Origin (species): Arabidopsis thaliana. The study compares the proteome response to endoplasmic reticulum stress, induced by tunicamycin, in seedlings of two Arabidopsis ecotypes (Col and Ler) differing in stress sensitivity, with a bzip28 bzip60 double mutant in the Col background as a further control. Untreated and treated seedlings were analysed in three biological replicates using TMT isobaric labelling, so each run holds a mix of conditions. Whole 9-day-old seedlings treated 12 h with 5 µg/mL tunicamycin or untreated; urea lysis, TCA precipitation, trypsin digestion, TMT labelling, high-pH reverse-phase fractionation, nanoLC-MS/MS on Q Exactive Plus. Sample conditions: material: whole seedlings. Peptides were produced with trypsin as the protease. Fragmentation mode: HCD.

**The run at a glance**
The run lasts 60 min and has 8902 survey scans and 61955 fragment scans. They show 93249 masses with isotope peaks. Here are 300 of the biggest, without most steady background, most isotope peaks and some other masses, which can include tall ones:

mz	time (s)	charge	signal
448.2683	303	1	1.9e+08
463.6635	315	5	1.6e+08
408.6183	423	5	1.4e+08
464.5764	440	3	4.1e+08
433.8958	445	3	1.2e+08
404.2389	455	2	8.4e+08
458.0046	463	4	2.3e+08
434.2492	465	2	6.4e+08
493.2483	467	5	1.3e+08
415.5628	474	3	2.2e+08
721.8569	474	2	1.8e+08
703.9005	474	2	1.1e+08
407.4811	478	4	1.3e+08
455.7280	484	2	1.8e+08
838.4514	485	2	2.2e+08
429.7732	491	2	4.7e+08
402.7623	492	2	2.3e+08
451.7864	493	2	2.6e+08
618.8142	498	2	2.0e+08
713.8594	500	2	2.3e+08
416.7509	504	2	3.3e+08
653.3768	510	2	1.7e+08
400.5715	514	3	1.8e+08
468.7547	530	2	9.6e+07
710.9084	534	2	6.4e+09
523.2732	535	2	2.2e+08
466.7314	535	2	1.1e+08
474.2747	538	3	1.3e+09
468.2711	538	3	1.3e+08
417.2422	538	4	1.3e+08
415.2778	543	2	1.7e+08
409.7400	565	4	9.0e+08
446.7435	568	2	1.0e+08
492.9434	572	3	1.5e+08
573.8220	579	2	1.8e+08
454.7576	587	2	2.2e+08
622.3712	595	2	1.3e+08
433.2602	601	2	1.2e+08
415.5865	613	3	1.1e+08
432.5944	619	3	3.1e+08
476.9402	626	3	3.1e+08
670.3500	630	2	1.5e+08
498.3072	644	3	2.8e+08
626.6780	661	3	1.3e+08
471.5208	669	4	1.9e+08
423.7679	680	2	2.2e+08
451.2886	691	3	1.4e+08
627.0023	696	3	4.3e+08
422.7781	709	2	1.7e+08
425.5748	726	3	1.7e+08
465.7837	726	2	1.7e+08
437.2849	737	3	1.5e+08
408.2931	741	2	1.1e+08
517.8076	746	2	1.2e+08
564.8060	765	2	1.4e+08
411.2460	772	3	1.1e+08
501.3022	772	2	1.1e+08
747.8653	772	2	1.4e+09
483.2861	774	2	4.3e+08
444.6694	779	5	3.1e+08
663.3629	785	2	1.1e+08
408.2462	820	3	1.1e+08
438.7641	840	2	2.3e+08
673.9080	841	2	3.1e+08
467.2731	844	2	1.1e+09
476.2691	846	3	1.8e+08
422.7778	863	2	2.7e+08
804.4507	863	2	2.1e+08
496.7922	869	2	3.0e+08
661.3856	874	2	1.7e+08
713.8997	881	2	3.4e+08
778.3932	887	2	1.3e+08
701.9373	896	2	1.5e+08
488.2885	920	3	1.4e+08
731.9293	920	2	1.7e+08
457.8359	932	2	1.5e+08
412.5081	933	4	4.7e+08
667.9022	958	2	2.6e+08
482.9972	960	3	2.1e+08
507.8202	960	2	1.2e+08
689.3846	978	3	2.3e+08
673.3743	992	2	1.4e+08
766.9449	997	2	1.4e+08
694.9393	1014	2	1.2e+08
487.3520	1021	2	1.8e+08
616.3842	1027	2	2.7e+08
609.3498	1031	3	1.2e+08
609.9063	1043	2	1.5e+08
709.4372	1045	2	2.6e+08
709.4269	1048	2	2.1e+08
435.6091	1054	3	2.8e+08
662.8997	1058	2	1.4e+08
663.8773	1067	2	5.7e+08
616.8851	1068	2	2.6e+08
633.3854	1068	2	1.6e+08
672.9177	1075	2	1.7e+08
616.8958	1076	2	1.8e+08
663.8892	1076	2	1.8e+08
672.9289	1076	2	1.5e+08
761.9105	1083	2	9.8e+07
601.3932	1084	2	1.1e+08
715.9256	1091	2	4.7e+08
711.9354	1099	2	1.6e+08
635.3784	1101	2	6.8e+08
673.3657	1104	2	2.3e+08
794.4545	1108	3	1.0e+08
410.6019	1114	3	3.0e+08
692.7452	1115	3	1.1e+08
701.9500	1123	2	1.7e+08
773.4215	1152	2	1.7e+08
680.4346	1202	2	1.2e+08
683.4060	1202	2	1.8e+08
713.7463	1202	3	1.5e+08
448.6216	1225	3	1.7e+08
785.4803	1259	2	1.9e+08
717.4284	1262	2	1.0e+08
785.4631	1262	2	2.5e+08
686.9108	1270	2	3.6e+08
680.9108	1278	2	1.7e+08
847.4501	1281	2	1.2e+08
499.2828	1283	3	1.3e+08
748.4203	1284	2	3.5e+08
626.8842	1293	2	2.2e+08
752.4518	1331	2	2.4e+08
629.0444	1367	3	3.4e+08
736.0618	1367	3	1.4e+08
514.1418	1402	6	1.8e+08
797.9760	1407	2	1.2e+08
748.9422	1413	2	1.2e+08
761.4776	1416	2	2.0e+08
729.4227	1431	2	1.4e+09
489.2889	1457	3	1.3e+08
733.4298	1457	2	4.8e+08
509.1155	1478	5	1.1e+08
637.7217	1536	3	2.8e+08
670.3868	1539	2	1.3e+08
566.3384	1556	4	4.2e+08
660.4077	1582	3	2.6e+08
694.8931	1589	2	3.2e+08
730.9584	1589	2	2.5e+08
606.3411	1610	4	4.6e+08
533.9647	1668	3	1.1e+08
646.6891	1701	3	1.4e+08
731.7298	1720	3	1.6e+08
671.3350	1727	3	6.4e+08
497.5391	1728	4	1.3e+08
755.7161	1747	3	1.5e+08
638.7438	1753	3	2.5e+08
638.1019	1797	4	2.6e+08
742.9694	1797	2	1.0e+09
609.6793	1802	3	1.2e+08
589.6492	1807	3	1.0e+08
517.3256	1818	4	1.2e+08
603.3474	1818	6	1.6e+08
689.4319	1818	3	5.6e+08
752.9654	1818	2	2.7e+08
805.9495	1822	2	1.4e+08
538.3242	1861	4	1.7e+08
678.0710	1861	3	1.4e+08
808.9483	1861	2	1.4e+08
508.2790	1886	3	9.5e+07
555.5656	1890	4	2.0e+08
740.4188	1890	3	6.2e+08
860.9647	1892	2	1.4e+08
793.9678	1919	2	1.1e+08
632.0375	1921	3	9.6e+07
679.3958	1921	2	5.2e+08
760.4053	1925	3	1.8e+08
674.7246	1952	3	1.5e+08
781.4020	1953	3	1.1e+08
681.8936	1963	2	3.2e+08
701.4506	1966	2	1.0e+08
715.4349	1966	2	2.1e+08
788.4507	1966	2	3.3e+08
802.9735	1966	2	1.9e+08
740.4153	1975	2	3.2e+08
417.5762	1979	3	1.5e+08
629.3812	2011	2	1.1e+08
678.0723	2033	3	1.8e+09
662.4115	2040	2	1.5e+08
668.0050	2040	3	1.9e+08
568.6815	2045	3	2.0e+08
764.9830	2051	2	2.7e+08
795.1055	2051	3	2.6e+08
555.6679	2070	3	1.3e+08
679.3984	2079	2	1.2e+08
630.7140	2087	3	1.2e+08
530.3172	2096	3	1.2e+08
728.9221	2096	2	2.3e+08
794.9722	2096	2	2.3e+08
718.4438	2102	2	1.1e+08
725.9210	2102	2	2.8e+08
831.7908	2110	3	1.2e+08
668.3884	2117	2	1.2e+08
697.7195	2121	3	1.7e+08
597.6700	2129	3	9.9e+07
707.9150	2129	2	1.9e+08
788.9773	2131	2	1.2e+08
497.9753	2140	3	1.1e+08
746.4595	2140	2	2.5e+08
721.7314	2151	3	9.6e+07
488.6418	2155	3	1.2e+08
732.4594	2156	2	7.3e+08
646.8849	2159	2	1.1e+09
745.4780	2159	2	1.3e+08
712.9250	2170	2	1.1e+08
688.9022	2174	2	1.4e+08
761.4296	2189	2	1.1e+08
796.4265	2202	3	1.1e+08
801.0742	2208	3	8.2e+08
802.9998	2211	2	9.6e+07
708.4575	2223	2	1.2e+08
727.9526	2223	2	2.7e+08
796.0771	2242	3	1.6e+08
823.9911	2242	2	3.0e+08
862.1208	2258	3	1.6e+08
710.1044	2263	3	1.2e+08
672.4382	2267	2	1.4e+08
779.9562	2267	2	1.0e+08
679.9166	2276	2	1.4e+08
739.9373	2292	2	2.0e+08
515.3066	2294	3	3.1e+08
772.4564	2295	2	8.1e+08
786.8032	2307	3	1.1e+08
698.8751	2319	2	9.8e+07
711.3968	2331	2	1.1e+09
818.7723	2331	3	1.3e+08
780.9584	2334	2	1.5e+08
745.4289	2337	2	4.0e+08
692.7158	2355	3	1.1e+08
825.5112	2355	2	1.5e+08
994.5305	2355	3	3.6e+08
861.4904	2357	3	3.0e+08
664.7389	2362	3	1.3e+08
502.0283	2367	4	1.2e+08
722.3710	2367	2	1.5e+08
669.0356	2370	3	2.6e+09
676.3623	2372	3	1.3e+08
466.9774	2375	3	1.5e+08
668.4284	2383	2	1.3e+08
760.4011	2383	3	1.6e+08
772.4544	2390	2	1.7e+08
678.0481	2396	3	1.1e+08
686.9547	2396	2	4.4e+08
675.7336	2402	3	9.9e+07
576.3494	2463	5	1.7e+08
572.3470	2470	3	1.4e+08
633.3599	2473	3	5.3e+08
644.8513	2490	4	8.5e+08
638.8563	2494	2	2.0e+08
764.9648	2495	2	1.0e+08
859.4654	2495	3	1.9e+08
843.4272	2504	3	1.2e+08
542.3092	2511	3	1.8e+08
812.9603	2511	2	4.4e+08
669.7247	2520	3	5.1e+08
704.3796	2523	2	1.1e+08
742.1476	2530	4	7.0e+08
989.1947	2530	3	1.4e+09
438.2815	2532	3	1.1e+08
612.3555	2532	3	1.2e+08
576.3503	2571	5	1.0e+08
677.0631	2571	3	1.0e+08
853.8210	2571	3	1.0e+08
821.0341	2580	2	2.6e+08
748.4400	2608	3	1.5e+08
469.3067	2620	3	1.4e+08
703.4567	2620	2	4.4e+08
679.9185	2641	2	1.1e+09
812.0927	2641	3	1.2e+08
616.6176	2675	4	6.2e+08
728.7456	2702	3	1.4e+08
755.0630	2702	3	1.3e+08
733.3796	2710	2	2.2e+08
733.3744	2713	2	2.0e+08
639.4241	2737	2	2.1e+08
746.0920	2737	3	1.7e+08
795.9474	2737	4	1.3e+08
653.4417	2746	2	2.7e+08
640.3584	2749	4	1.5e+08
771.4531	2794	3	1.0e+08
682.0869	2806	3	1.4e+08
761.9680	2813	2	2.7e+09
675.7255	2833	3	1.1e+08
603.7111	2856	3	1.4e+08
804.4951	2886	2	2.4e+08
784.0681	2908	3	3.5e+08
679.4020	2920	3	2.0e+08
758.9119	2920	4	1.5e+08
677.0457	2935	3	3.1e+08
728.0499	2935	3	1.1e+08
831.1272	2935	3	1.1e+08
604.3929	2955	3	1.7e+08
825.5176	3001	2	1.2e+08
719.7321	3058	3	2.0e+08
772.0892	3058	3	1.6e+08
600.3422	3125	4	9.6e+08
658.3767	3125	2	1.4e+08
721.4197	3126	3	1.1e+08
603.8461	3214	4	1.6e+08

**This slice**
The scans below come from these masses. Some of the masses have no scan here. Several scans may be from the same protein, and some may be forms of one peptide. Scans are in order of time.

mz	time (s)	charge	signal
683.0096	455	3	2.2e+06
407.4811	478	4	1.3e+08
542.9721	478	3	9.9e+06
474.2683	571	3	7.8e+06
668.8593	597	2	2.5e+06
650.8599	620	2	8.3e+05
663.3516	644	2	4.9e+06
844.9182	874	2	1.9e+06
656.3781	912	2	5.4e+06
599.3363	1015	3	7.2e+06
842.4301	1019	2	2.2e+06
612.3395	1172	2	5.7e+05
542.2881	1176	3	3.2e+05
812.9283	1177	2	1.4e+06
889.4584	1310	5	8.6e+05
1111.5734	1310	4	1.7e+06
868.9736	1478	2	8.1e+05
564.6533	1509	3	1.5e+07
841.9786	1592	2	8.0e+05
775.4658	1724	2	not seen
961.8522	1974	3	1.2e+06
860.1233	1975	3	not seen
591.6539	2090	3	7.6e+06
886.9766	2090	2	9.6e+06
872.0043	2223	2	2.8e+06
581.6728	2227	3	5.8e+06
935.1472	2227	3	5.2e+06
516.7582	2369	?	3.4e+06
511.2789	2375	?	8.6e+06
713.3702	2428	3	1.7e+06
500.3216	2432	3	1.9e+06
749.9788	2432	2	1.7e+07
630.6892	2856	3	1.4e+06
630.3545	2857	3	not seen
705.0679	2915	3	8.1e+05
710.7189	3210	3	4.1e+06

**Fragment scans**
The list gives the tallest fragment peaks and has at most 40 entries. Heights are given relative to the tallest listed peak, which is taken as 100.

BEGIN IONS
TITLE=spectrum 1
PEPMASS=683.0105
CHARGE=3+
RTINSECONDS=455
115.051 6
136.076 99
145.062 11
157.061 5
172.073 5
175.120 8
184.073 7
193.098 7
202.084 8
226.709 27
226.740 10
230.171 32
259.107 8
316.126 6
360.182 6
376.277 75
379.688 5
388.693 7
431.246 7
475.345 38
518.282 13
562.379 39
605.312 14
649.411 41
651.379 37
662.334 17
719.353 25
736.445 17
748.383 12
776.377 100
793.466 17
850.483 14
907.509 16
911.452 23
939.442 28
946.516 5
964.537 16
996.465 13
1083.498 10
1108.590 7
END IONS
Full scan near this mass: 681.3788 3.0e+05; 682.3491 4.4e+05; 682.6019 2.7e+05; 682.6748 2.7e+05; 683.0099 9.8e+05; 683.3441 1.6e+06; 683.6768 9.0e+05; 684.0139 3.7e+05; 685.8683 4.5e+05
Ranking:
* [TMT6plex]-GGSSSGGGYGSGGGGSSSVK[TMT6plex] [fairly high]
Source protein: Keratin, type II cytoskeletal 2 epidermal (KRT2, P35908, Homo sapiens) (or a close relative), a common contaminant
Fragment assignments:
b8	776.377
immonium Y	136.076
y1	376.277
y4	649.411
y3	562.379
y2	475.345
tag ion	230.171
b9	939.442
b7	719.353
a9	911.452
b6	662.334
y5	736.445
y6	793.466
y8	907.509
y9	964.537
b5	605.312
y7	850.483
b10	996.465
b4	518.282
a8	748.383
internal GS	145.062
b11	1083.498
internal SGG	202.084
internal SGGG	259.107
internal SGG-H2O	184.073
b3	431.246
y11	1108.590
internal GG	115.051
y9-H2O	946.516
internal GGG	172.073

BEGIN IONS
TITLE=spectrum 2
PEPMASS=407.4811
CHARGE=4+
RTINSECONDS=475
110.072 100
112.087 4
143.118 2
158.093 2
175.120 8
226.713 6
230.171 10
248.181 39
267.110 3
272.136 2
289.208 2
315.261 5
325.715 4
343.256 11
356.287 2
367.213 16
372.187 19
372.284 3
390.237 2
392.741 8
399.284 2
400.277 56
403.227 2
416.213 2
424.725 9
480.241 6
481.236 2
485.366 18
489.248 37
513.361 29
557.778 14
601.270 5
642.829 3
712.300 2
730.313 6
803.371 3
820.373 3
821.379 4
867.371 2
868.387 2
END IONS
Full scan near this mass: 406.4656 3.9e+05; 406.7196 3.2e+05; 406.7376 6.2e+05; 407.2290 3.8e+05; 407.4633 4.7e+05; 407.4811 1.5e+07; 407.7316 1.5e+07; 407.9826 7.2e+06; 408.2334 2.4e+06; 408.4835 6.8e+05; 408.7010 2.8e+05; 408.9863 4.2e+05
Ranking: no peptide assigned

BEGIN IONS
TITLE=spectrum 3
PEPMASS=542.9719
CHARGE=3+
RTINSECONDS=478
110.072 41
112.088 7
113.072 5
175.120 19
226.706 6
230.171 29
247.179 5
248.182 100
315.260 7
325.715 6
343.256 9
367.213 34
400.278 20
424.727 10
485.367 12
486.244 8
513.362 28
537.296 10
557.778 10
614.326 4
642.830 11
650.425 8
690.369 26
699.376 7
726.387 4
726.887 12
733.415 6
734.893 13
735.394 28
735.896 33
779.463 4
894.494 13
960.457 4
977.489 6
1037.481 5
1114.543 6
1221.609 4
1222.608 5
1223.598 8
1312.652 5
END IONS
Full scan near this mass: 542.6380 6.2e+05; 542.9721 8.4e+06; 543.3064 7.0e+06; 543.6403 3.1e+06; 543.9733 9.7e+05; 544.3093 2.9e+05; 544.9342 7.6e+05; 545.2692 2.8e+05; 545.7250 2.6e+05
Ranking:
* [TMT6plex]-LLGHEVEAQM[Oxidation]VR [low]
Source protein: Regulator of nonsense transcripts 1 homolog (UPF1, Q9FJR0), if the peptide is right
Fragment assignments:
immonium H	110.072
tag ion	230.171
b3	513.362
y1	175.120
a3	485.367
b11++	726.887
y11++	642.830
prec-NH3+++	537.296
y7++	424.727
y9++	557.778
b1	343.256
b4	650.425
immonium R-NH3	112.088
a1	315.260
y8	977.489
y9	1114.543
b4++	325.715
b5	779.463
y8-NH3	960.457

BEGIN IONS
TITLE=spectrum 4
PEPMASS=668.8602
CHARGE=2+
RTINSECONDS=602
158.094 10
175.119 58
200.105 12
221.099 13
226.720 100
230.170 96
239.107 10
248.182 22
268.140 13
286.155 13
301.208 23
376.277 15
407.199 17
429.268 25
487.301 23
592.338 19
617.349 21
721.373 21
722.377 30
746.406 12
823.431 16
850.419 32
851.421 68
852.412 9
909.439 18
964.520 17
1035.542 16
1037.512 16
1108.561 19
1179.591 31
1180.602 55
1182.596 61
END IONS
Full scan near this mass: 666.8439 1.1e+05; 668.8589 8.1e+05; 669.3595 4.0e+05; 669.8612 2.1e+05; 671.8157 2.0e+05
Ranking:
* [TMT6plex]-AQYEEIAQR [fairly high]
Source protein: Keratin, type II cytoskeletal 2 epidermal (KRT2, P35908, Homo sapiens) (or a close relative), a common contaminant
Fragment assignments:
tag ion	230.170
y1	175.119
b5	850.419
b2	429.268
y4	487.301
b1	301.208
b4	721.373
b3	592.338
y2-NH3	286.155
y1-NH3	158.094

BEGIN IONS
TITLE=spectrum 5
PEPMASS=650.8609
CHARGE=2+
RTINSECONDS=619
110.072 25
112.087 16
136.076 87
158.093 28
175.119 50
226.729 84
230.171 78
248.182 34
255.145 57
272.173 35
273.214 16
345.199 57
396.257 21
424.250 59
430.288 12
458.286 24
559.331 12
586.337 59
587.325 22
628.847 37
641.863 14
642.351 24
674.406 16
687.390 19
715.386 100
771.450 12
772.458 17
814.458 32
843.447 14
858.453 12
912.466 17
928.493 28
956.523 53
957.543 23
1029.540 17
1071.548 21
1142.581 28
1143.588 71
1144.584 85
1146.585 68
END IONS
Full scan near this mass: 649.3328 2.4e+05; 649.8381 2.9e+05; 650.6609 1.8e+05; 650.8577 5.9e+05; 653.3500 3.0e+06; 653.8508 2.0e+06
Ranking:
* [TMT6plex]-DLQEVNTPR [high]
Source protein: Protein TPLATE (TPLATE, F4J8D3)
Fragment assignments:
b4	715.386
tag ion	230.171
b3	586.337
b1	345.199
y2-NH3	255.145
y8	956.523
y1	175.119
y2	272.173
b5	814.458
y1-NH3	158.093
b6	928.493
prec-NH3++	642.351
b2	458.286
y8 isotope	957.543
a4	687.390
b7	1029.540
immonium R-NH3	112.087
y7	843.447
prec-H2O++	641.863
a2	430.288

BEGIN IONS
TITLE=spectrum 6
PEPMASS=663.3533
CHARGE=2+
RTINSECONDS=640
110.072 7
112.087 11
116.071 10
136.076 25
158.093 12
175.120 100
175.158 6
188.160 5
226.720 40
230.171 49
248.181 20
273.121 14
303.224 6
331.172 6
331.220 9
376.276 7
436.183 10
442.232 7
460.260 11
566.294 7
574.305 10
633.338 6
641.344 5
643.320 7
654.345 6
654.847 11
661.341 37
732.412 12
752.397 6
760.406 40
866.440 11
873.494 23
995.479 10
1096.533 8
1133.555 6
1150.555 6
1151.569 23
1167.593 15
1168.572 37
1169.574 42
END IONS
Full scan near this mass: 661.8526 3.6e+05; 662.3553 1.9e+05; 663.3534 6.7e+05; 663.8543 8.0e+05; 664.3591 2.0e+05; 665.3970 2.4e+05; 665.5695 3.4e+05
Ranking:
* [TMT6plex]-TENSVLYDR [high]
Source protein: Adenylate kinase isoenzyme 6 homolog (AAK6, Q9FJI1)
Fragment assignments:
y1	175.120
tag ion	230.171
b5	760.406
b4	661.341
immonium Y	136.076
b6	873.494
b8	1151.569
y2-NH3	273.121
y1-NH3	158.093
a5	732.412
prec-NH3++	654.847
immonium R-NH3	112.087
y7	866.440
b2	460.260
y8	995.479
y3-NH3	436.183
b3	574.305
b1	331.220
y4	566.294
b4-H2O	643.320
prec-H2O++	654.345
y6	752.397
a1	303.224
b8-H2O	1133.555
a4	633.338

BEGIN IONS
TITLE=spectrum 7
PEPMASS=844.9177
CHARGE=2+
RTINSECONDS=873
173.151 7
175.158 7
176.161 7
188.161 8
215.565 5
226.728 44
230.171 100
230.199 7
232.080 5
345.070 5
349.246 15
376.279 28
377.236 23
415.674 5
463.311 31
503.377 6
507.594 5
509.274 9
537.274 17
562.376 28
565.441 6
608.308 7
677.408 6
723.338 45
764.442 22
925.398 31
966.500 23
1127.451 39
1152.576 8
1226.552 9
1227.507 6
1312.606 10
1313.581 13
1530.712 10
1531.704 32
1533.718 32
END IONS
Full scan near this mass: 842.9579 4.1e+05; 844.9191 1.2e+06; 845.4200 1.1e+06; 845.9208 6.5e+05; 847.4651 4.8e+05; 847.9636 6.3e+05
Ranking:
* [TMT6plex]-FC[Carbamidomethyl]ADSDSDVSK[TMT6plex] [high]
Source protein: Quinolinate synthase, chloroplastic (QS, Q9FGS4)
Fragment assignments:
tag ion	230.171
b4	723.338
b8	1127.451
b6	925.398
y2	463.311
y3	562.376
y1	376.279
y7	966.500
b1	377.236
y5	764.442
b2	537.274
a1	349.246
b10	1313.581
y10	1312.606
a2	509.274
b9	1226.552
y9	1152.576
b3	608.308
y4	677.408
internal C[Carbamidomethyl]A	232.080

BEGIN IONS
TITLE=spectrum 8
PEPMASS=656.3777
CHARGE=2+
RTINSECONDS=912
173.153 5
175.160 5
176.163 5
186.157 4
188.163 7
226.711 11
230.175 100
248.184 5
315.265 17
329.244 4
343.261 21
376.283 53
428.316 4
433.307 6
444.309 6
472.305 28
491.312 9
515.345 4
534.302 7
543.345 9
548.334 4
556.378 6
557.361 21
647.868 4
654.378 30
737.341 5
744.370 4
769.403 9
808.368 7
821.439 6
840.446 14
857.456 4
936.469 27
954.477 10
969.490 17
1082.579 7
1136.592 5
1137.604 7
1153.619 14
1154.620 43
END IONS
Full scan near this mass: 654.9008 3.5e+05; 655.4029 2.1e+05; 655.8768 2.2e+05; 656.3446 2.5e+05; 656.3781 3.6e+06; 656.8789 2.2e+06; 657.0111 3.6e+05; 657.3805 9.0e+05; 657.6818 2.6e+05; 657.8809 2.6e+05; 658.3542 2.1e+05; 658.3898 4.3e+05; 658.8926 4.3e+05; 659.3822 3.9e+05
Ranking:
* [TMT6plex]-LEADYDK[TMT6plex] [fairly high]
Source protein: Regulator of nonsense transcripts 1 homolog (UPF1, Q9FJR0)
Fragment assignments:
tag ion	230.175
y1	376.283
y3	654.378
b2	472.305
b6	936.469
b1	343.261
y6	969.490
a1	315.265
y5	840.446
y4	769.403
b3	543.345
y2	491.312
a2	444.309
b5	821.439
prec-NH3++	647.868
a3	515.345

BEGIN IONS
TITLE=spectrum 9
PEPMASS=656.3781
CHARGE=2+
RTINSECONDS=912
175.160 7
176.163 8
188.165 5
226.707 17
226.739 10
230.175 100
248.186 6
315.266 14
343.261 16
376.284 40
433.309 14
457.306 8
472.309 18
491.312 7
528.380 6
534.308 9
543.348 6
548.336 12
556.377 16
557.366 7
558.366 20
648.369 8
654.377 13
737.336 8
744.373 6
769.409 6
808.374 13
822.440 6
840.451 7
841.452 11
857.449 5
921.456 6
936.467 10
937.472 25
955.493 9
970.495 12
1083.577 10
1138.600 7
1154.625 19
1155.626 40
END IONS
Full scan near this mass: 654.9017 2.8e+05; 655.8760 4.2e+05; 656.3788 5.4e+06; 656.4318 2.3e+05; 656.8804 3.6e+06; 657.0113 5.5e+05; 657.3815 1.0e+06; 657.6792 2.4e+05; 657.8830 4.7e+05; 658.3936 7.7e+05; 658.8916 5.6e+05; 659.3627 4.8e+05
The same precursor as scan 8 and at about the same time. Recurring here: that scan's b2, b3, b6, y1, y2, y3, y4 and y5.
Ranking:
* [TMT6plex]-LEADYDK[TMT6plex] [fairly high]
Source protein: Regulator of nonsense transcripts 1 homolog (UPF1, Q9FJR0)
Fragment assignments:
tag ion	230.175
y1	376.284
b2	472.309
b1	343.261
a1	315.266
y3	654.377
b6	936.467
y5	840.451
y2	491.312
b3	543.348
y5-H2O	822.440
y4	769.409

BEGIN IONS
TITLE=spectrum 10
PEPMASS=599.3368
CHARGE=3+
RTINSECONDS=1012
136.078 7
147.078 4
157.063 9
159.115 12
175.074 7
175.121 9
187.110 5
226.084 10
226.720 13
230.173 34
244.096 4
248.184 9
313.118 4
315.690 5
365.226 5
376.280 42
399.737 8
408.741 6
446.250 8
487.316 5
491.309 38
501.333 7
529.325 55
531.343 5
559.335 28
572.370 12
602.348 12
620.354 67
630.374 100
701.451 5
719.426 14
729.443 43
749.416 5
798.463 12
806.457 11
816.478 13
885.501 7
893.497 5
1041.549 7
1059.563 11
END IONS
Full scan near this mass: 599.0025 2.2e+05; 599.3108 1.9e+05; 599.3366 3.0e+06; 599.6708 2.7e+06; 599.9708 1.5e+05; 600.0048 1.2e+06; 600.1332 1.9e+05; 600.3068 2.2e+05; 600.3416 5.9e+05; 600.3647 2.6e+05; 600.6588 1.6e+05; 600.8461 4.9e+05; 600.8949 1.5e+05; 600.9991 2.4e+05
Ranking:
* [TMT6plex]-ESLAVSSSSVEDK[TMT6plex] [high]
Source protein: Indole-3-glycerol phosphate synthase, chloroplastic (IGPS, P49572)
Fragment assignments:
b4	630.374
y3	620.354
b5	729.443
y1	376.280
y2	491.309
tag ion	230.173
b3	559.335
y4	719.426
b6	816.478
b6-H2O	798.463
y3-H2O	602.348
internal VS-CO	159.115
b9-H2O	1059.563
y5	806.457
internal SS-H2O	157.063
b2	446.250
internal SS	175.074
b7-H2O	885.501
internal VS	187.110
a3	531.343
a5	701.451
y6	893.497
internal SS-CO	147.078

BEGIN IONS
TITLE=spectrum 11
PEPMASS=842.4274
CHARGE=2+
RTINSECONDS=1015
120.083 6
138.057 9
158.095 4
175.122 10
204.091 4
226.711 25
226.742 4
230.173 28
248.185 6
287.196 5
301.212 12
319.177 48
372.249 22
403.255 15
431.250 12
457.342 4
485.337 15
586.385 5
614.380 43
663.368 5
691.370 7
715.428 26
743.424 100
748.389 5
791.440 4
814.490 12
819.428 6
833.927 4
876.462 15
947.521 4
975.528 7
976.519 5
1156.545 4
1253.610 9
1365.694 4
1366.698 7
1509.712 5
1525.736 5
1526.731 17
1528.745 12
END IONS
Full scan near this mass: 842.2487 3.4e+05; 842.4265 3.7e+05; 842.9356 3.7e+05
Ranking:
* [TMT6plex]-GGSPYGAGVFAGDGSR [high]
Source protein: NAD(P)H dehydrogenase (quinone) (AXX17_At4g41850, A0A178V404)
Fragment assignments:
y3	319.177
tag ion	230.173
a3	403.255
b8	876.462
b3	431.250
y1	175.122
y13	1253.610
b9	975.528
b5	691.370
b13 isotope	1366.698
immonium F	120.083
b7	819.428
b6	748.389
a5	663.368
b9 isotope	976.519
b1	287.196
b15	1509.712
a9	947.521
y12	1156.545
y1-NH3	158.095
b13	1365.694
prec-NH3++	833.927
a7	791.440

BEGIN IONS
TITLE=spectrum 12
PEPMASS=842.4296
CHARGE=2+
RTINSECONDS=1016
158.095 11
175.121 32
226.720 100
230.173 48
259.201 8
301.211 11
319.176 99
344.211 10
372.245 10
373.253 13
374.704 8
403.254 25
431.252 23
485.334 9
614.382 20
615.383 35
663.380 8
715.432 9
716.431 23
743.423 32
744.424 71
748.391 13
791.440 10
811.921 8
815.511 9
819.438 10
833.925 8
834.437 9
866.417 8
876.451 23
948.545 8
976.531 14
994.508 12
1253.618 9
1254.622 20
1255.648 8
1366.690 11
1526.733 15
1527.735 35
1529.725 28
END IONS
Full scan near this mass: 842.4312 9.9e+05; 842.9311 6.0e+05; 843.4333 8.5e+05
Same precursor as scan 11 and at about the same time. Shared peaks include that scan's b3, b6, b7, b8, y1, y3 and y13.
Ranking:
* [TMT6plex]-GGSPYGAGVFAGDGSR [fairly high]
Source protein: NAD(P)H dehydrogenase (quinone) (AXX17_At4g41850, A0A178V404)
Fragment assignments:
y3	319.176
tag ion	230.173
y1	175.121
a3	403.254
b8	876.451
b3	431.252
b6	748.391
y1-NH3	158.095
a7	791.440
b7	819.438
prec-NH3++ isotope	834.437
y13	1253.618
prec-NH3++	833.925
a1	259.201

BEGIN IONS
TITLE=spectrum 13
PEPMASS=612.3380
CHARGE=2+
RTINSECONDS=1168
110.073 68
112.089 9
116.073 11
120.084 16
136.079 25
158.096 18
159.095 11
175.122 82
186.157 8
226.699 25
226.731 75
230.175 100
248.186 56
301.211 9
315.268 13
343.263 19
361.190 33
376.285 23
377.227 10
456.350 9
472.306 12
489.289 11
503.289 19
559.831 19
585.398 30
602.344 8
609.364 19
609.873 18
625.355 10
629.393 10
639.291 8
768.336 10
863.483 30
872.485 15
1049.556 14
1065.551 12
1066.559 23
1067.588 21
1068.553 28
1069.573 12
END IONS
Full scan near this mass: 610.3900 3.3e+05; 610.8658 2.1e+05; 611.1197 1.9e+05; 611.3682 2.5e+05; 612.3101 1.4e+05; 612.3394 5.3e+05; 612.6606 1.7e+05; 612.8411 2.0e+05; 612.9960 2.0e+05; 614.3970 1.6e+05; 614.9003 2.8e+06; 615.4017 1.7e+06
Ranking:
* [TMT6plex]-LLEYDADR [fairly high]
Source protein: H/ACA ribonucleoprotein complex subunit 4 (CBF5, Q9LD90)
Fragment assignments:
tag ion	230.175
y1	175.122
y3	361.190
b3	585.398
b5	863.483
immonium Y	136.079
b1	343.263
y1-NH3	158.096
b7	1049.556
a1	315.268
y6	768.336
b2	456.350
immonium R-NH3	112.089
y5	639.291

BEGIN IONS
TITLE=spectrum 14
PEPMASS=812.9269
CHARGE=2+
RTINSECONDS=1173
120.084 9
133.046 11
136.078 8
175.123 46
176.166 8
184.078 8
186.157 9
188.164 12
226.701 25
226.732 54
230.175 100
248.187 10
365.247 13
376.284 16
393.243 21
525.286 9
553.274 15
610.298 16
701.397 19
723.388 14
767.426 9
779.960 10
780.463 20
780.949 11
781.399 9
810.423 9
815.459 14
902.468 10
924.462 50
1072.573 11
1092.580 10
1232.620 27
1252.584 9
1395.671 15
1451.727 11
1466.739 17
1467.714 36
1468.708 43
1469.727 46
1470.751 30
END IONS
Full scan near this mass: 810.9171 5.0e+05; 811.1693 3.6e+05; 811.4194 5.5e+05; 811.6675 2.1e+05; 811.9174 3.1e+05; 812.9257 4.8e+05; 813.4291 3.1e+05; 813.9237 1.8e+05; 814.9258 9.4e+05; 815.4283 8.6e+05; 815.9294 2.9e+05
Ranking:
* [TMT6plex]-YC[Carbamidomethyl]GISNPAC[Carbamidomethyl]VVR [high]
Source protein: Regulator of nonsense transcripts 1 homolog (UPF1, Q9FJR0)
Fragment assignments:
tag ion	230.175
b6	924.462
y1	175.123
y11	1232.620
b1	393.243
y6	701.397
b3	610.298
b2	553.274
b4	723.388
a1	365.247
immonium C(cam)	133.046
y10	1072.573
y8	902.468
b8	1092.580
b5	810.423
b9	1252.584
a2	525.286
immonium Y	136.078

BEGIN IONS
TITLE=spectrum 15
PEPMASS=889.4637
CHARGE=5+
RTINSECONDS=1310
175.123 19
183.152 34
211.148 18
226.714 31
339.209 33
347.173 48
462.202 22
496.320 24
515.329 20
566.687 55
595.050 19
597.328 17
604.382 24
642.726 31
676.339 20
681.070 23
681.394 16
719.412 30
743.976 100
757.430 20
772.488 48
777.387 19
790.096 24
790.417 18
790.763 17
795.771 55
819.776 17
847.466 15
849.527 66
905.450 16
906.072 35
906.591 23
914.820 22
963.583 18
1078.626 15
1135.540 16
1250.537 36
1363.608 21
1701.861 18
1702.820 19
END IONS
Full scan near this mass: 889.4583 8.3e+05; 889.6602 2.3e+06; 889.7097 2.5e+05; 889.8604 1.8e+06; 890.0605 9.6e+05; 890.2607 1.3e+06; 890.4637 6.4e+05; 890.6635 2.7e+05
Ranking:
* [TMT6plex]-K[TMT6plex]K[TMT6plex]PATTGDGPGIDDDNDATNAPIQIDDDQTTIDGDR [high]
Source protein: NAD(P)H dehydrogenase (quinone) (AXX17_At4g41850, A0A178V404)
Fragment assignments:
b8++	743.976
b11++	849.527
b11+++	566.687
b17+++	795.771
b9++	772.488
y3	347.173
y11	1250.537
b12++	906.072
internal PI-CO	183.152
internal PIQ	339.209
b13+++	642.726
b15+++	719.412
b12+++	604.382
b8+++	496.320
b14+++	681.070
b21+++	914.820
y4	462.202
y12	1363.608
y6	676.339
b16+++	757.430
b9+++	515.329
y7	777.387
y1	175.123
internal PI	211.148
b13++	963.583
y8	905.450
y21-H2O++	1135.540
b14+++ isotope	681.394

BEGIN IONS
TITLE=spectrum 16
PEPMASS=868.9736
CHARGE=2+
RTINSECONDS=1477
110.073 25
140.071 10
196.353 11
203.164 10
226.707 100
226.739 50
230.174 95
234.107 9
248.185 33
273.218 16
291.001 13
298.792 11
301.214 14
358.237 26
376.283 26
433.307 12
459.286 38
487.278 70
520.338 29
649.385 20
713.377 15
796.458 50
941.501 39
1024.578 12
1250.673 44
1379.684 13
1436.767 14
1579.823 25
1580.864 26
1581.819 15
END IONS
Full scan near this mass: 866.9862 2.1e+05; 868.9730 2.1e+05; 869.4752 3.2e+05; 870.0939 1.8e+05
Ranking:
* [TMT6plex]-AGEPELDFESGK[TMT6plex] [high]
Source protein: Probable rRNA-processing protein EBP2 homolog (EBP2, Q9LUJ5)
Fragment assignments:
tag ion	230.174
b3	487.278
y5	796.458
y9	1250.673
b7	941.501
a3	459.286
y3	520.338
b2	358.237
y1	376.283
y4	649.385
a1	273.218
b5	713.377
b1	301.214
y7	1024.578
y2	433.307

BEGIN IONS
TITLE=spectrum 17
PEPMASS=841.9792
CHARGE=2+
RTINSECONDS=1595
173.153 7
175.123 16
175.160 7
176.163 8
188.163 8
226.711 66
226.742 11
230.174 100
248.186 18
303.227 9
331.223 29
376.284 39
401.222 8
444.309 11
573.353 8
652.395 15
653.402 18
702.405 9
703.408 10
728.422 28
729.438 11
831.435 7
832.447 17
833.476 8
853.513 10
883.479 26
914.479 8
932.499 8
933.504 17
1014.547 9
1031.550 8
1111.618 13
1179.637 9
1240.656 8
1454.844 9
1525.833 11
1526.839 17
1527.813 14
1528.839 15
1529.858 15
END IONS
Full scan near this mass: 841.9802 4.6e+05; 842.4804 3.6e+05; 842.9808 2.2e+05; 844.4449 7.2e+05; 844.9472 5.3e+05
Ranking:
* [TMT6plex]-TIEEETVFEK[TMT6plex] [high]
Source protein: THUMP domain-containing protein (AXX17_At1g09170, A0A178W959)
Fragment assignments:
tag ion	230.174
y1	376.284
b1	331.223
y3	652.395
b2	444.309
b4	702.405
a1	303.227
b3	573.353
b6	932.499
b6-H2O	914.479
prec-NH3++	833.476
b7	1031.550
b5	831.435

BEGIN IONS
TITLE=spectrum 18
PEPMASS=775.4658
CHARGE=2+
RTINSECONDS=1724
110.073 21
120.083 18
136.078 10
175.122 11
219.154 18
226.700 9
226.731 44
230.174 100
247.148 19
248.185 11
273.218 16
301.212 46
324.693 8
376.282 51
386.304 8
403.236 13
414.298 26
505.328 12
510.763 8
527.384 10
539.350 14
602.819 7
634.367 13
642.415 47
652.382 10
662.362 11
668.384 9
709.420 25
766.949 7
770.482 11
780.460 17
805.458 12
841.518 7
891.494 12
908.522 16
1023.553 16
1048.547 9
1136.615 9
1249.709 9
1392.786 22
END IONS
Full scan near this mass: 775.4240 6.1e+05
Ranking:
* [TMT6plex]-AILDQAGFEK[TMT6plex] [high]
Source protein: Quinolinate synthase, chloroplastic (QS, Q9FGS4)
Fragment assignments:
tag ion	230.174
y1	376.282
b4	642.415
b1	301.212
b2	414.298
y4	709.420
immonium F	120.083
y5	780.460
y6	908.522
y7	1023.553
a1	273.218
y2	505.328
y6-NH3	891.494
b5	770.482
b3	527.384
y9	1249.709
a2	386.304
prec-NH3++	766.949
b6	841.518

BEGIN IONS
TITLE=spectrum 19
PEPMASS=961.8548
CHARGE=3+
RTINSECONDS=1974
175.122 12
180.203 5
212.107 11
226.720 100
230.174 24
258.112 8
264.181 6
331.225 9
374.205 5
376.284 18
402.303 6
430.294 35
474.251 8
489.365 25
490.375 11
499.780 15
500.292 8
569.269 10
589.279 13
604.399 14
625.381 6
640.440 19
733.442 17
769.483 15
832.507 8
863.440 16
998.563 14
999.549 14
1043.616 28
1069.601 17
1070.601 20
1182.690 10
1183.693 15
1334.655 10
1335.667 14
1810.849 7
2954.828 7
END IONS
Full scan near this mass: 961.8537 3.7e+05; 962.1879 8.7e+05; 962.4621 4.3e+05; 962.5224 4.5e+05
Ranking:
* [TMT6plex]-TVPLENDALQETGENPNVEDLK[TMT6plex] [high]
Source protein: THUMP domain-containing protein (AXX17_At1g09170, A0A178W959)
Fragment assignments:
b2	430.294
y7	1043.616
y2	489.365
tag ion	230.174
b8 isotope	1070.601
b4	640.440
y1	376.284
y4	733.442
b8	1069.601
b5	769.483
b7	998.563
y3	604.399
b7 isotope	999.549
internal NP	212.107
y2 isotope	490.375
internal PLEND	569.269
b9	1182.690
b1	331.225
internal QE	258.112
y5	832.507
a2	402.303

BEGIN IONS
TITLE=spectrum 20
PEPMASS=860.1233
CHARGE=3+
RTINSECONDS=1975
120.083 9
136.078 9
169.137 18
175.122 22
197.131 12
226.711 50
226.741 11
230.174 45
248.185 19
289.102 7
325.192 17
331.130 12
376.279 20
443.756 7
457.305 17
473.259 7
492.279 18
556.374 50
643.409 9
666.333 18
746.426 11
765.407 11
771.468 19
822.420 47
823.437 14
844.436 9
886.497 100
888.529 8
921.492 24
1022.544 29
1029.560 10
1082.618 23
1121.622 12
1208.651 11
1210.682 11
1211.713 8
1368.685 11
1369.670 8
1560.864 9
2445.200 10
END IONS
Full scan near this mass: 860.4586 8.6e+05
Ranking:
* [TMT6plex]-NLVSQDPVQC[Carbamidomethyl]SVTVGVSQFER [high]
Source protein: Protein TPLATE (TPLATE, F4J8D3)
Fragment assignments:
b6	886.497
b3	556.374
y7	822.420
tag ion	230.174
y9	1022.544
y8	921.492
b8	1082.618
y1	175.122
b5	771.468
internal PV-CO	169.137
y5	666.333
internal PVQ	325.192
b2	457.305
y7 isotope	823.437
internal SQD	331.130
y10	1121.622
internal PV	197.131
y12	1368.685
y11	1208.651
b9	1210.682
y6	765.407
b4	643.409
immonium F	120.083
y12 isotope	1369.670
internal QC[Carbamidomethyl]	289.102

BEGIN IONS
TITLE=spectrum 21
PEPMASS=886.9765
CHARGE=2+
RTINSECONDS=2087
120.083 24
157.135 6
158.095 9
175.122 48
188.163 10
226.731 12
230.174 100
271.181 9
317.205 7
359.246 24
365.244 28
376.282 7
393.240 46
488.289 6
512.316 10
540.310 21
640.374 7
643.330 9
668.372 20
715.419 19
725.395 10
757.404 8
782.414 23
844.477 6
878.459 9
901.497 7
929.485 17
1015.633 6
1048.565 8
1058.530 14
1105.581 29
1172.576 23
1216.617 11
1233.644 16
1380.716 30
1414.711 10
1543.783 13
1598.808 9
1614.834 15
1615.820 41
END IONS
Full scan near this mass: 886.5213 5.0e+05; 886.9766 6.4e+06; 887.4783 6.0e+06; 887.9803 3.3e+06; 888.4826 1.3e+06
Ranking:
* [TMT6plex]-YFQGGFENLEAIR [high]
Source protein: Indole-3-glycerol phosphate synthase, chloroplastic (IGPS, P49572)
Fragment assignments:
tag ion	230.174
y1	175.122
b1	393.240
y12	1380.716
y10	1105.581
a1	365.244
y3	359.246
immonium F	120.083
b8	1172.576
b5	782.414
b2	540.310
b3	668.372
y6	715.419
b6	929.485
y11	1233.644
b7	1058.530
y11-NH3	1216.617
b10	1414.711
a2	512.316
b4	725.395
y1-NH3	158.095
y2-NH3	271.181
prec-NH3++	878.459
y9	1048.565
a3	640.374
a6	901.497
y4	488.289

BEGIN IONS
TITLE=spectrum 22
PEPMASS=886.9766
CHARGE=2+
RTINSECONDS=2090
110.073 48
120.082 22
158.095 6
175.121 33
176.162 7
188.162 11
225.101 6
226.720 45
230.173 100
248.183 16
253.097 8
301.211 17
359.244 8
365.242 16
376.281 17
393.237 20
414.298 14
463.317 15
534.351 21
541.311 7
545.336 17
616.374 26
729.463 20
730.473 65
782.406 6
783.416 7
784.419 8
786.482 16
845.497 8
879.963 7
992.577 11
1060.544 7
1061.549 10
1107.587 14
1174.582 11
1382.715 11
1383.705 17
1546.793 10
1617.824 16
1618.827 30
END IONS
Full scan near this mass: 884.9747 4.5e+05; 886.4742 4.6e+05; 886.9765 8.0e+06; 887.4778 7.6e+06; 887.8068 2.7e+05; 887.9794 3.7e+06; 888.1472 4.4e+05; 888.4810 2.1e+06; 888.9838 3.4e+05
Same precursor as scan 21 and at about the same time. Recurring here: scan 21's b1, b5, y1 and y3.
Ranking:
* [TMT6plex]-YFQGGFENLEAIR [fairly high]
Source protein: Indole-3-glycerol phosphate synthase, chloroplastic (IGPS, P49572)
Fragment assignments:
tag ion	230.173
y1	175.121
immonium F	120.082
b1	393.237
a1	365.242
y3	359.244
y1-NH3	158.095
b5	782.406

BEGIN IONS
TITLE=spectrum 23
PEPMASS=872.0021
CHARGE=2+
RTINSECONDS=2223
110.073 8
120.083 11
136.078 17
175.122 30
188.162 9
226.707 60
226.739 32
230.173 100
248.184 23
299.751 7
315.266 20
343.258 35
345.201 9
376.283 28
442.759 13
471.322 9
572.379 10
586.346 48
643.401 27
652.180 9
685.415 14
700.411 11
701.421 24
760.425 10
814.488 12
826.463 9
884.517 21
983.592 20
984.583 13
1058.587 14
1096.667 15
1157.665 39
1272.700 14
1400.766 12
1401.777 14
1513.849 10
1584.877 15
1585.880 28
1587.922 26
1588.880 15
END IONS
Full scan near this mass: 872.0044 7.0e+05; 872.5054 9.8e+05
Ranking:
* [TMT6plex]-LQDVQAVLLC[Carbamidomethyl]AQR [high]
Source protein: Protein TPLATE (TPLATE, F4J8D3)
Fragment assignments:
tag ion	230.173
b3	586.346
y10	1157.665
b1	343.258
y1	175.122
b6	884.517
a1	315.266
b7	983.592
b8	1096.667
y12 isotope	1401.777
y9	1058.587
y11	1272.700
b4	685.415
b7 isotope	984.583
y12	1400.766
y6	760.425
b2	471.322

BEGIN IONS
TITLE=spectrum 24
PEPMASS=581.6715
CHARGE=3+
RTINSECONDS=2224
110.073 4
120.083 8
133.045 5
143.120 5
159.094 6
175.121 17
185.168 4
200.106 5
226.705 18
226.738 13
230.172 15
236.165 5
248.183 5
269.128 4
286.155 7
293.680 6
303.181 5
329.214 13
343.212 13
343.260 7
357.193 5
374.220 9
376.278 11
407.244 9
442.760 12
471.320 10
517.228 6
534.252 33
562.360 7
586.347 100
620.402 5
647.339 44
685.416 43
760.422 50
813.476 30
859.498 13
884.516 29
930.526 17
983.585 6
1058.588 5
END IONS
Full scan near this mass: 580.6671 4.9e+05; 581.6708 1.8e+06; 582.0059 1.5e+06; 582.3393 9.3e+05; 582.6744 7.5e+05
Same neutral mass as scan 23, in a different charge state and at about the same time. Recurring here: scan 23's b2, b3, b4, b6, b7, y1, y6 and y9.
Ranking:
* [TMT6plex]-LQDVQAVLLC[Carbamidomethyl]AQR [high]
Source protein: Protein TPLATE (TPLATE, F4J8D3)
Fragment assignments:
b3	586.347
y6	760.422
y5	647.339
b4	685.416
y4	534.252
b5	813.476
b6	884.516
y8	930.526
y1	175.121
tag ion	230.172
y7	859.498
b2	471.320
y3	374.220
b1	343.260
y2-NH3	286.155
y4-NH3	517.228
b7	983.585
internal QA	200.106
immonium C(cam)	133.045
y3-NH3	357.193
y9	1058.588
y2	303.181

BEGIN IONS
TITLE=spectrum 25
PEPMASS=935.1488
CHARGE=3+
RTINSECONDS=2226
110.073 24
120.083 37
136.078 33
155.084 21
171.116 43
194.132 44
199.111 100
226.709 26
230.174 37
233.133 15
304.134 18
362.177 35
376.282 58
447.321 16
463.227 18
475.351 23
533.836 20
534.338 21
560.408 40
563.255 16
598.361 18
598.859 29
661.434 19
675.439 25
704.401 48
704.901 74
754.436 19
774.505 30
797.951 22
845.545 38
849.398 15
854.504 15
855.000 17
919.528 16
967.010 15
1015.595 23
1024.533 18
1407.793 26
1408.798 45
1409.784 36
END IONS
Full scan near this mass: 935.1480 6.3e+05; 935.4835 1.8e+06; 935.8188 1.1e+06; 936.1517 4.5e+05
Ranking: unidentified

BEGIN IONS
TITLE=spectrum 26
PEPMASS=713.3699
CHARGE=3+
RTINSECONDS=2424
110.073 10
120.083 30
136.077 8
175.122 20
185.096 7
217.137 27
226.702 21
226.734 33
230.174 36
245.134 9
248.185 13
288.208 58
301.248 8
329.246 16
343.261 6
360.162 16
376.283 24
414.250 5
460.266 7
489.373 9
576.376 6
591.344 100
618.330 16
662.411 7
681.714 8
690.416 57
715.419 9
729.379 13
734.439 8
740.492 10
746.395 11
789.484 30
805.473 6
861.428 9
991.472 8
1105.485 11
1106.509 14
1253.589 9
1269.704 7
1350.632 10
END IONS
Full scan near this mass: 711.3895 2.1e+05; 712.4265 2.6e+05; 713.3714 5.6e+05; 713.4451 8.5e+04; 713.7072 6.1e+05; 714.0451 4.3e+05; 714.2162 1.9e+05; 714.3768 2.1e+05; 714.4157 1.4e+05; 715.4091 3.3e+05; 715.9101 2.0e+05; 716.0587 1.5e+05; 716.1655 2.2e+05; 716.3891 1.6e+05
Ranking:
* [TMT6plex]-VFDVVPFDEDQGTGDLR [high]
Source protein: At3g27180 (At3g27180, B3DNP3)
Fragment assignments:
b3	591.344
y2	288.208
b4	690.416
tag ion	230.174
b5	789.484
immonium F	120.083
internal PF-CO	217.137
y1	175.122
y6	618.330
internal PFD	360.162
b1	329.246
y7-NH3	729.379
y10	1105.485
y7	746.395
y8	861.428
internal PF	245.134
a1	301.248
a4	662.411
y4	460.266

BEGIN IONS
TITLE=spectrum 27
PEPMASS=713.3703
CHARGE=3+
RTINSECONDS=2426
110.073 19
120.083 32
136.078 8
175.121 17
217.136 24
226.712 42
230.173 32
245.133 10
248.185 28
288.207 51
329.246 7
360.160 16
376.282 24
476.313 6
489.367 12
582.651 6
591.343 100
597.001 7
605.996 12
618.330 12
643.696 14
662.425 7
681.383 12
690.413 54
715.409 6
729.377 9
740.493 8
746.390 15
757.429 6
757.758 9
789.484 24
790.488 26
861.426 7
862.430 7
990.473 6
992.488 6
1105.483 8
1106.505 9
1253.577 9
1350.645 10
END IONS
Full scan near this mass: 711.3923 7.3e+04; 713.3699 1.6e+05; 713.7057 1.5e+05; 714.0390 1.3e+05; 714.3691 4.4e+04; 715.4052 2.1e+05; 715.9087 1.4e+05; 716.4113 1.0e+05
Same precursor as scan 26 and at about the same time. The peaks in common include scan 26's b4, b5, y1, y2, y6, y7, y8 and y10.
Ranking:
* [TMT6plex]-VFDVVPFDEDQGTGDLR [high]
Source protein: At3g27180 (At3g27180, B3DNP3)
Fragment assignments:
b3	591.343
b4	690.413
y2	288.207
tag ion	230.173
immonium F	120.083
b5	789.484
internal PF-CO	217.136
y1	175.121
internal PFD	360.160
y7	746.390
y6	618.330
internal PF	245.133
y10	1105.483
b1	329.246
y8 isotope	862.430
a4	662.425
y8	861.426
y9	990.473
b2	476.313

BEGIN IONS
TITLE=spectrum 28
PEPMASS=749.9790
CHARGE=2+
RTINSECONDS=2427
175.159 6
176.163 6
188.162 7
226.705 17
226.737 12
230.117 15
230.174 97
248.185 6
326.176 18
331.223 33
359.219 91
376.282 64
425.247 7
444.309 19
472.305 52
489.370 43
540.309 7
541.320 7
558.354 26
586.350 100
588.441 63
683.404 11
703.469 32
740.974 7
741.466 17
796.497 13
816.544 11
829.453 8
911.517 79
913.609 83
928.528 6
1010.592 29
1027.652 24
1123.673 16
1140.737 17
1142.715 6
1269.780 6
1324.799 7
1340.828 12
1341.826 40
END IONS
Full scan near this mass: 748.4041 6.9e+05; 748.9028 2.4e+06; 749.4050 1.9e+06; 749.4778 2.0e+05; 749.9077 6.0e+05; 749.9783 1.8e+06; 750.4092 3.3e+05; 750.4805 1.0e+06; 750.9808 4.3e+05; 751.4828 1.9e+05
Ranking:
* [TMT6plex]-ELNPLDVLK[TMT6plex] [high]
Source protein: Indole-3-glycerol phosphate synthase, chloroplastic (IGPS, P49572)
Fragment assignments:
b3	586.350
tag ion	230.174
b1	359.219
y6	913.609
b6	911.517
y1	376.282
y3	588.441
b2	472.305
y2	489.370
a1	331.223
y4	703.469
b7	1010.592
a3	558.354
y7	1027.652
a2	444.309
internal PLD	326.176
prec-NH3++	741.466
y8	1140.737
b8	1123.673
b5	796.497
b4	683.404
y5	816.544
internal PLDV	425.247
prec-H2O++	740.974

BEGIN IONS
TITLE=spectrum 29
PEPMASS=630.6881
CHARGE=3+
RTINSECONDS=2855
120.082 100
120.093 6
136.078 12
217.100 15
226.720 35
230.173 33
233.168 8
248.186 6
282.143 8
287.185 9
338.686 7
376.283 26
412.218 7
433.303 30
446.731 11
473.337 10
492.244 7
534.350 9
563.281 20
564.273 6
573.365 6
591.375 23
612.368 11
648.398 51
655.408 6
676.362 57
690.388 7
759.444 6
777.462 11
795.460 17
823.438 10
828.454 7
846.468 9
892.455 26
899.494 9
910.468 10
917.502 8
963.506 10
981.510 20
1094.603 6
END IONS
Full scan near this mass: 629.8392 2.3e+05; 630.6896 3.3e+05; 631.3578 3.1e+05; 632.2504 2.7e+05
Ranking:
* [TMT6plex]-M[Oxidation]DALFSALFGGTGK[TMT6plex] selected as M+1 [high]
Source protein: Probable eukaryotic translation initiation factor 5-1 (At1g36730, Q9C8F1)
Fragment assignments:
immonium F	120.082
b4	676.362
y5	648.398
tag ion	230.173
y2	433.303
y1	376.283
b6-H2O	892.455
y4	591.375
b7	981.510
b3	563.281
y6	795.460
y6-H2O	777.462
b4-CH4SO	612.368
b7-H2O	963.506
b5	823.438
b6	910.468
y4-H2O++	287.185
y3	534.350
b6-CH4SO	846.468
b7-CH4SO	917.502
b2	492.244
b8	1094.603
y4-H2O	573.365
b5-CH4SO	759.444

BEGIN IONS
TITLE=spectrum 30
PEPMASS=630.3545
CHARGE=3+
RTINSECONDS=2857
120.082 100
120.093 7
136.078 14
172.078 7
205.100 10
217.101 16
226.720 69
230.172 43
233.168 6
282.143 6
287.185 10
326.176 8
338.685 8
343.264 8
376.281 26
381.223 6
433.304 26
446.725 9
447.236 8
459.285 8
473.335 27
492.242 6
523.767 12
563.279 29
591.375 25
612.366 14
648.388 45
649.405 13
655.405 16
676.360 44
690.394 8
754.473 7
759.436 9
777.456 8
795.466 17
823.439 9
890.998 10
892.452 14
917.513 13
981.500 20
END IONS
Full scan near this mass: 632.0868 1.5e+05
Ranking:
* [TMT6plex]-M[Oxidation]DALFSALFGGTGK[TMT6plex] [high]
Source protein: Probable eukaryotic translation initiation factor 5-1 (At1g36730, Q9C8F1)
Fragment assignments:
immonium F	120.082
y5	648.388
b4	676.360
tag ion	230.172
b3	563.279
y1	376.281
y2	433.304
y4	591.375
b7	981.500
y6	795.466
b6-H2O	892.452
b4-CH4SO	612.366
b7-CH4SO	917.513
y4-H2O++	287.185
internal FG	205.100
b5	823.439
b5-CH4SO	759.436
internal DALF	447.236
y12-H2O++	690.394
y6-H2O	777.456
b2	492.242

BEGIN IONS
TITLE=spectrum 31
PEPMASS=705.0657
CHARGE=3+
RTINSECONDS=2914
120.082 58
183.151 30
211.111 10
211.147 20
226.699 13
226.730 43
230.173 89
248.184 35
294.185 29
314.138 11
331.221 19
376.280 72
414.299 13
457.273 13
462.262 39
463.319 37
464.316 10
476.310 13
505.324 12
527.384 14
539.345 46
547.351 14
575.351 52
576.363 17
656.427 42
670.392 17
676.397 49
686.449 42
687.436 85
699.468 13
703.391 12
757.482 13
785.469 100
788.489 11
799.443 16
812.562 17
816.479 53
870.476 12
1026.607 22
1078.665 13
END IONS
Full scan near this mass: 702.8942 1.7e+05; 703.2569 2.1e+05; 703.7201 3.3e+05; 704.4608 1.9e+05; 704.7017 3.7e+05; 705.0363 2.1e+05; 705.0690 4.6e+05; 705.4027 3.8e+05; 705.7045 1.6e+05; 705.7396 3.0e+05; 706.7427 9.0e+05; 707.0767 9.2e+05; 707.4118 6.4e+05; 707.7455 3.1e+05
Ranking:
* [TMT6plex]-AILEEPITFAEMYK[TMT6plex] [high]
Source protein: Naringenin,2-oxoglutarate 3-dioxygenase (F3H, Q9S818)
Fragment assignments:
b5	785.469
tag ion	230.173
y1	376.280
immonium F	120.082
y2	539.345
b4	656.427
y3	670.392
y4	799.443
b3	527.384
a5	757.482
b8-H2O	1078.665
b2	414.299
y5	870.476

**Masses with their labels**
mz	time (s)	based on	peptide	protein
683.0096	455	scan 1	[TMT6plex]-GGSSSGGGYGSGGGGSSSVK[TMT6plex]	KRT2 of Homo sapiens (or a close relative), a contaminant
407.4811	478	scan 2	unlabelled	-
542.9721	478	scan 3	[TMT6plex]-LLGHEVEAQM[Oxidation]VR (uncertain)	UPF1, if the peptide is right
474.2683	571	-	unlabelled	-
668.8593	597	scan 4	[TMT6plex]-AQYEEIAQR	KRT2 of Homo sapiens (or a close relative), a contaminant
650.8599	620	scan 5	[TMT6plex]-DLQEVNTPR	TPLATE
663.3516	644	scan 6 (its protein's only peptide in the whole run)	[TMT6plex]-TENSVLYDR	AAK6 (rests on one peptide)
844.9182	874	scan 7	[TMT6plex]-FC[Carbamidomethyl]ADSDSDVSK[TMT6plex]	QS
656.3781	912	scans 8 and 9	[TMT6plex]-LEADYDK[TMT6plex]	UPF1
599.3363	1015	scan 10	[TMT6plex]-ESLAVSSSSVEDK[TMT6plex]	IGPS
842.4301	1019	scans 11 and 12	[TMT6plex]-GGSPYGAGVFAGDGSR	NAD(P)H dehydrogenase (quinone) (A0A178V404)
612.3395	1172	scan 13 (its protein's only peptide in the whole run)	[TMT6plex]-LLEYDADR	CBF5 (rests on one peptide)
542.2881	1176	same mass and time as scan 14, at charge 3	[TMT6plex]-YC[Carbamidomethyl]GISNPAC[Carbamidomethyl]VVR	UPF1
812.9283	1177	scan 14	[TMT6plex]-YC[Carbamidomethyl]GISNPAC[Carbamidomethyl]VVR	UPF1
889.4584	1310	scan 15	[TMT6plex]-K[TMT6plex]K[TMT6plex]PATTGDGPGIDDDNDATNAPIQIDDDQTTIDGDR	NAD(P)H dehydrogenase (quinone) (A0A178V404)
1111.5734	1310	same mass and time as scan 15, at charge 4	[TMT6plex]-K[TMT6plex]K[TMT6plex]PATTGDGPGIDDDNDATNAPIQIDDDQTTIDGDR	NAD(P)H dehydrogenase (quinone) (A0A178V404)
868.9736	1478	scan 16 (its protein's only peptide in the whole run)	[TMT6plex]-AGEPELDFESGK[TMT6plex]	EBP2 (rests on one peptide)
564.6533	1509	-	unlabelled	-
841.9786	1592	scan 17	[TMT6plex]-TIEEETVFEK[TMT6plex]	THUMP domain-containing protein (A0A178W959)
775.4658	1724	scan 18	[TMT6plex]-AILDQAGFEK[TMT6plex]	QS
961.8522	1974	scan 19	[TMT6plex]-TVPLENDALQETGENPNVEDLK[TMT6plex]	THUMP domain-containing protein (A0A178W959)
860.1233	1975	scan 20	[TMT6plex]-NLVSQDPVQC[Carbamidomethyl]SVTVGVSQFER	TPLATE
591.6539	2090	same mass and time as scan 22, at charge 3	[TMT6plex]-YFQGGFENLEAIR	IGPS
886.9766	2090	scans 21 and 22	[TMT6plex]-YFQGGFENLEAIR	IGPS
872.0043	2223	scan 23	[TMT6plex]-LQDVQAVLLC[Carbamidomethyl]AQR	TPLATE
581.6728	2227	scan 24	[TMT6plex]-LQDVQAVLLC[Carbamidomethyl]AQR	TPLATE
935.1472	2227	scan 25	unlabelled	-
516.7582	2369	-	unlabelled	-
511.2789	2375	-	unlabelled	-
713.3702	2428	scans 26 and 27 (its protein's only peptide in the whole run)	[TMT6plex]-VFDVVPFDEDQGTGDLR	At3g27180 (B3DNP3) (rests on one peptide)
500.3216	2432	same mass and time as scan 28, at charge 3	[TMT6plex]-ELNPLDVLK[TMT6plex]	IGPS
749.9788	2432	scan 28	[TMT6plex]-ELNPLDVLK[TMT6plex]	IGPS
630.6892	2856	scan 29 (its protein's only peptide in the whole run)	[TMT6plex]-M[Oxidation]DALFSALFGGTGK[TMT6plex] selected as M+1	At1g36730 (rests on one peptide)
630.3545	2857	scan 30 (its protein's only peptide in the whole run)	[TMT6plex]-M[Oxidation]DALFSALFGGTGK[TMT6plex]	At1g36730 (rests on one peptide)
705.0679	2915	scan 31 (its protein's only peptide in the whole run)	[TMT6plex]-AILEEPITFAEMYK[TMT6plex]	F3H (rests on one peptide)
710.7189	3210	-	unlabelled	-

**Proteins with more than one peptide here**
- Scans 1 and 4: 2 peptides of Keratin, type II cytoskeletal 2 epidermal (KRT2, P35908, Homo sapiens), a common contaminant. These scans cover residues 354-362 and 604-623 of its 639 residues.
- Scans 5, 20, 23 and 24: 3 peptides of Protein TPLATE (TPLATE, F4J8D3). These scans cover residues 574-582, 636-648 and 836-856 of its 1176 residues.
- Scans 7 and 18: 2 peptides of Quinolinate synthase, chloroplastic (QS, Q9FGS4). These scans cover residues 150-160 and 338-347 of its 718 residues.
- Scans 8, 9 and 14: 2 peptides of Regulator of nonsense transcripts 1 homolog (UPF1, Q9FJR0). These scans cover residues 142-153 and 331-337 of its 1254 residues. Scan 3 may belong here too.
- Scans 10, 21, 22 and 28: 3 peptides of Indole-3-glycerol phosphate synthase, chloroplastic (IGPS, P49572). These scans cover residues 60-72, 146-154 and 225-237 of its 402 residues.
- Scans 11, 12 and 15: 2 peptides of NAD(P)H dehydrogenase (quinone) (AXX17_At4g41850, A0A178V404). These scans cover residues 13-48 and 231-246 of its 273 residues.
- Scans 17 and 19: 2 peptides of THUMP domain-containing protein (AXX17_At1g09170, A0A178W959). These scans cover residues 13-22 and 120-141 of its 348 residues.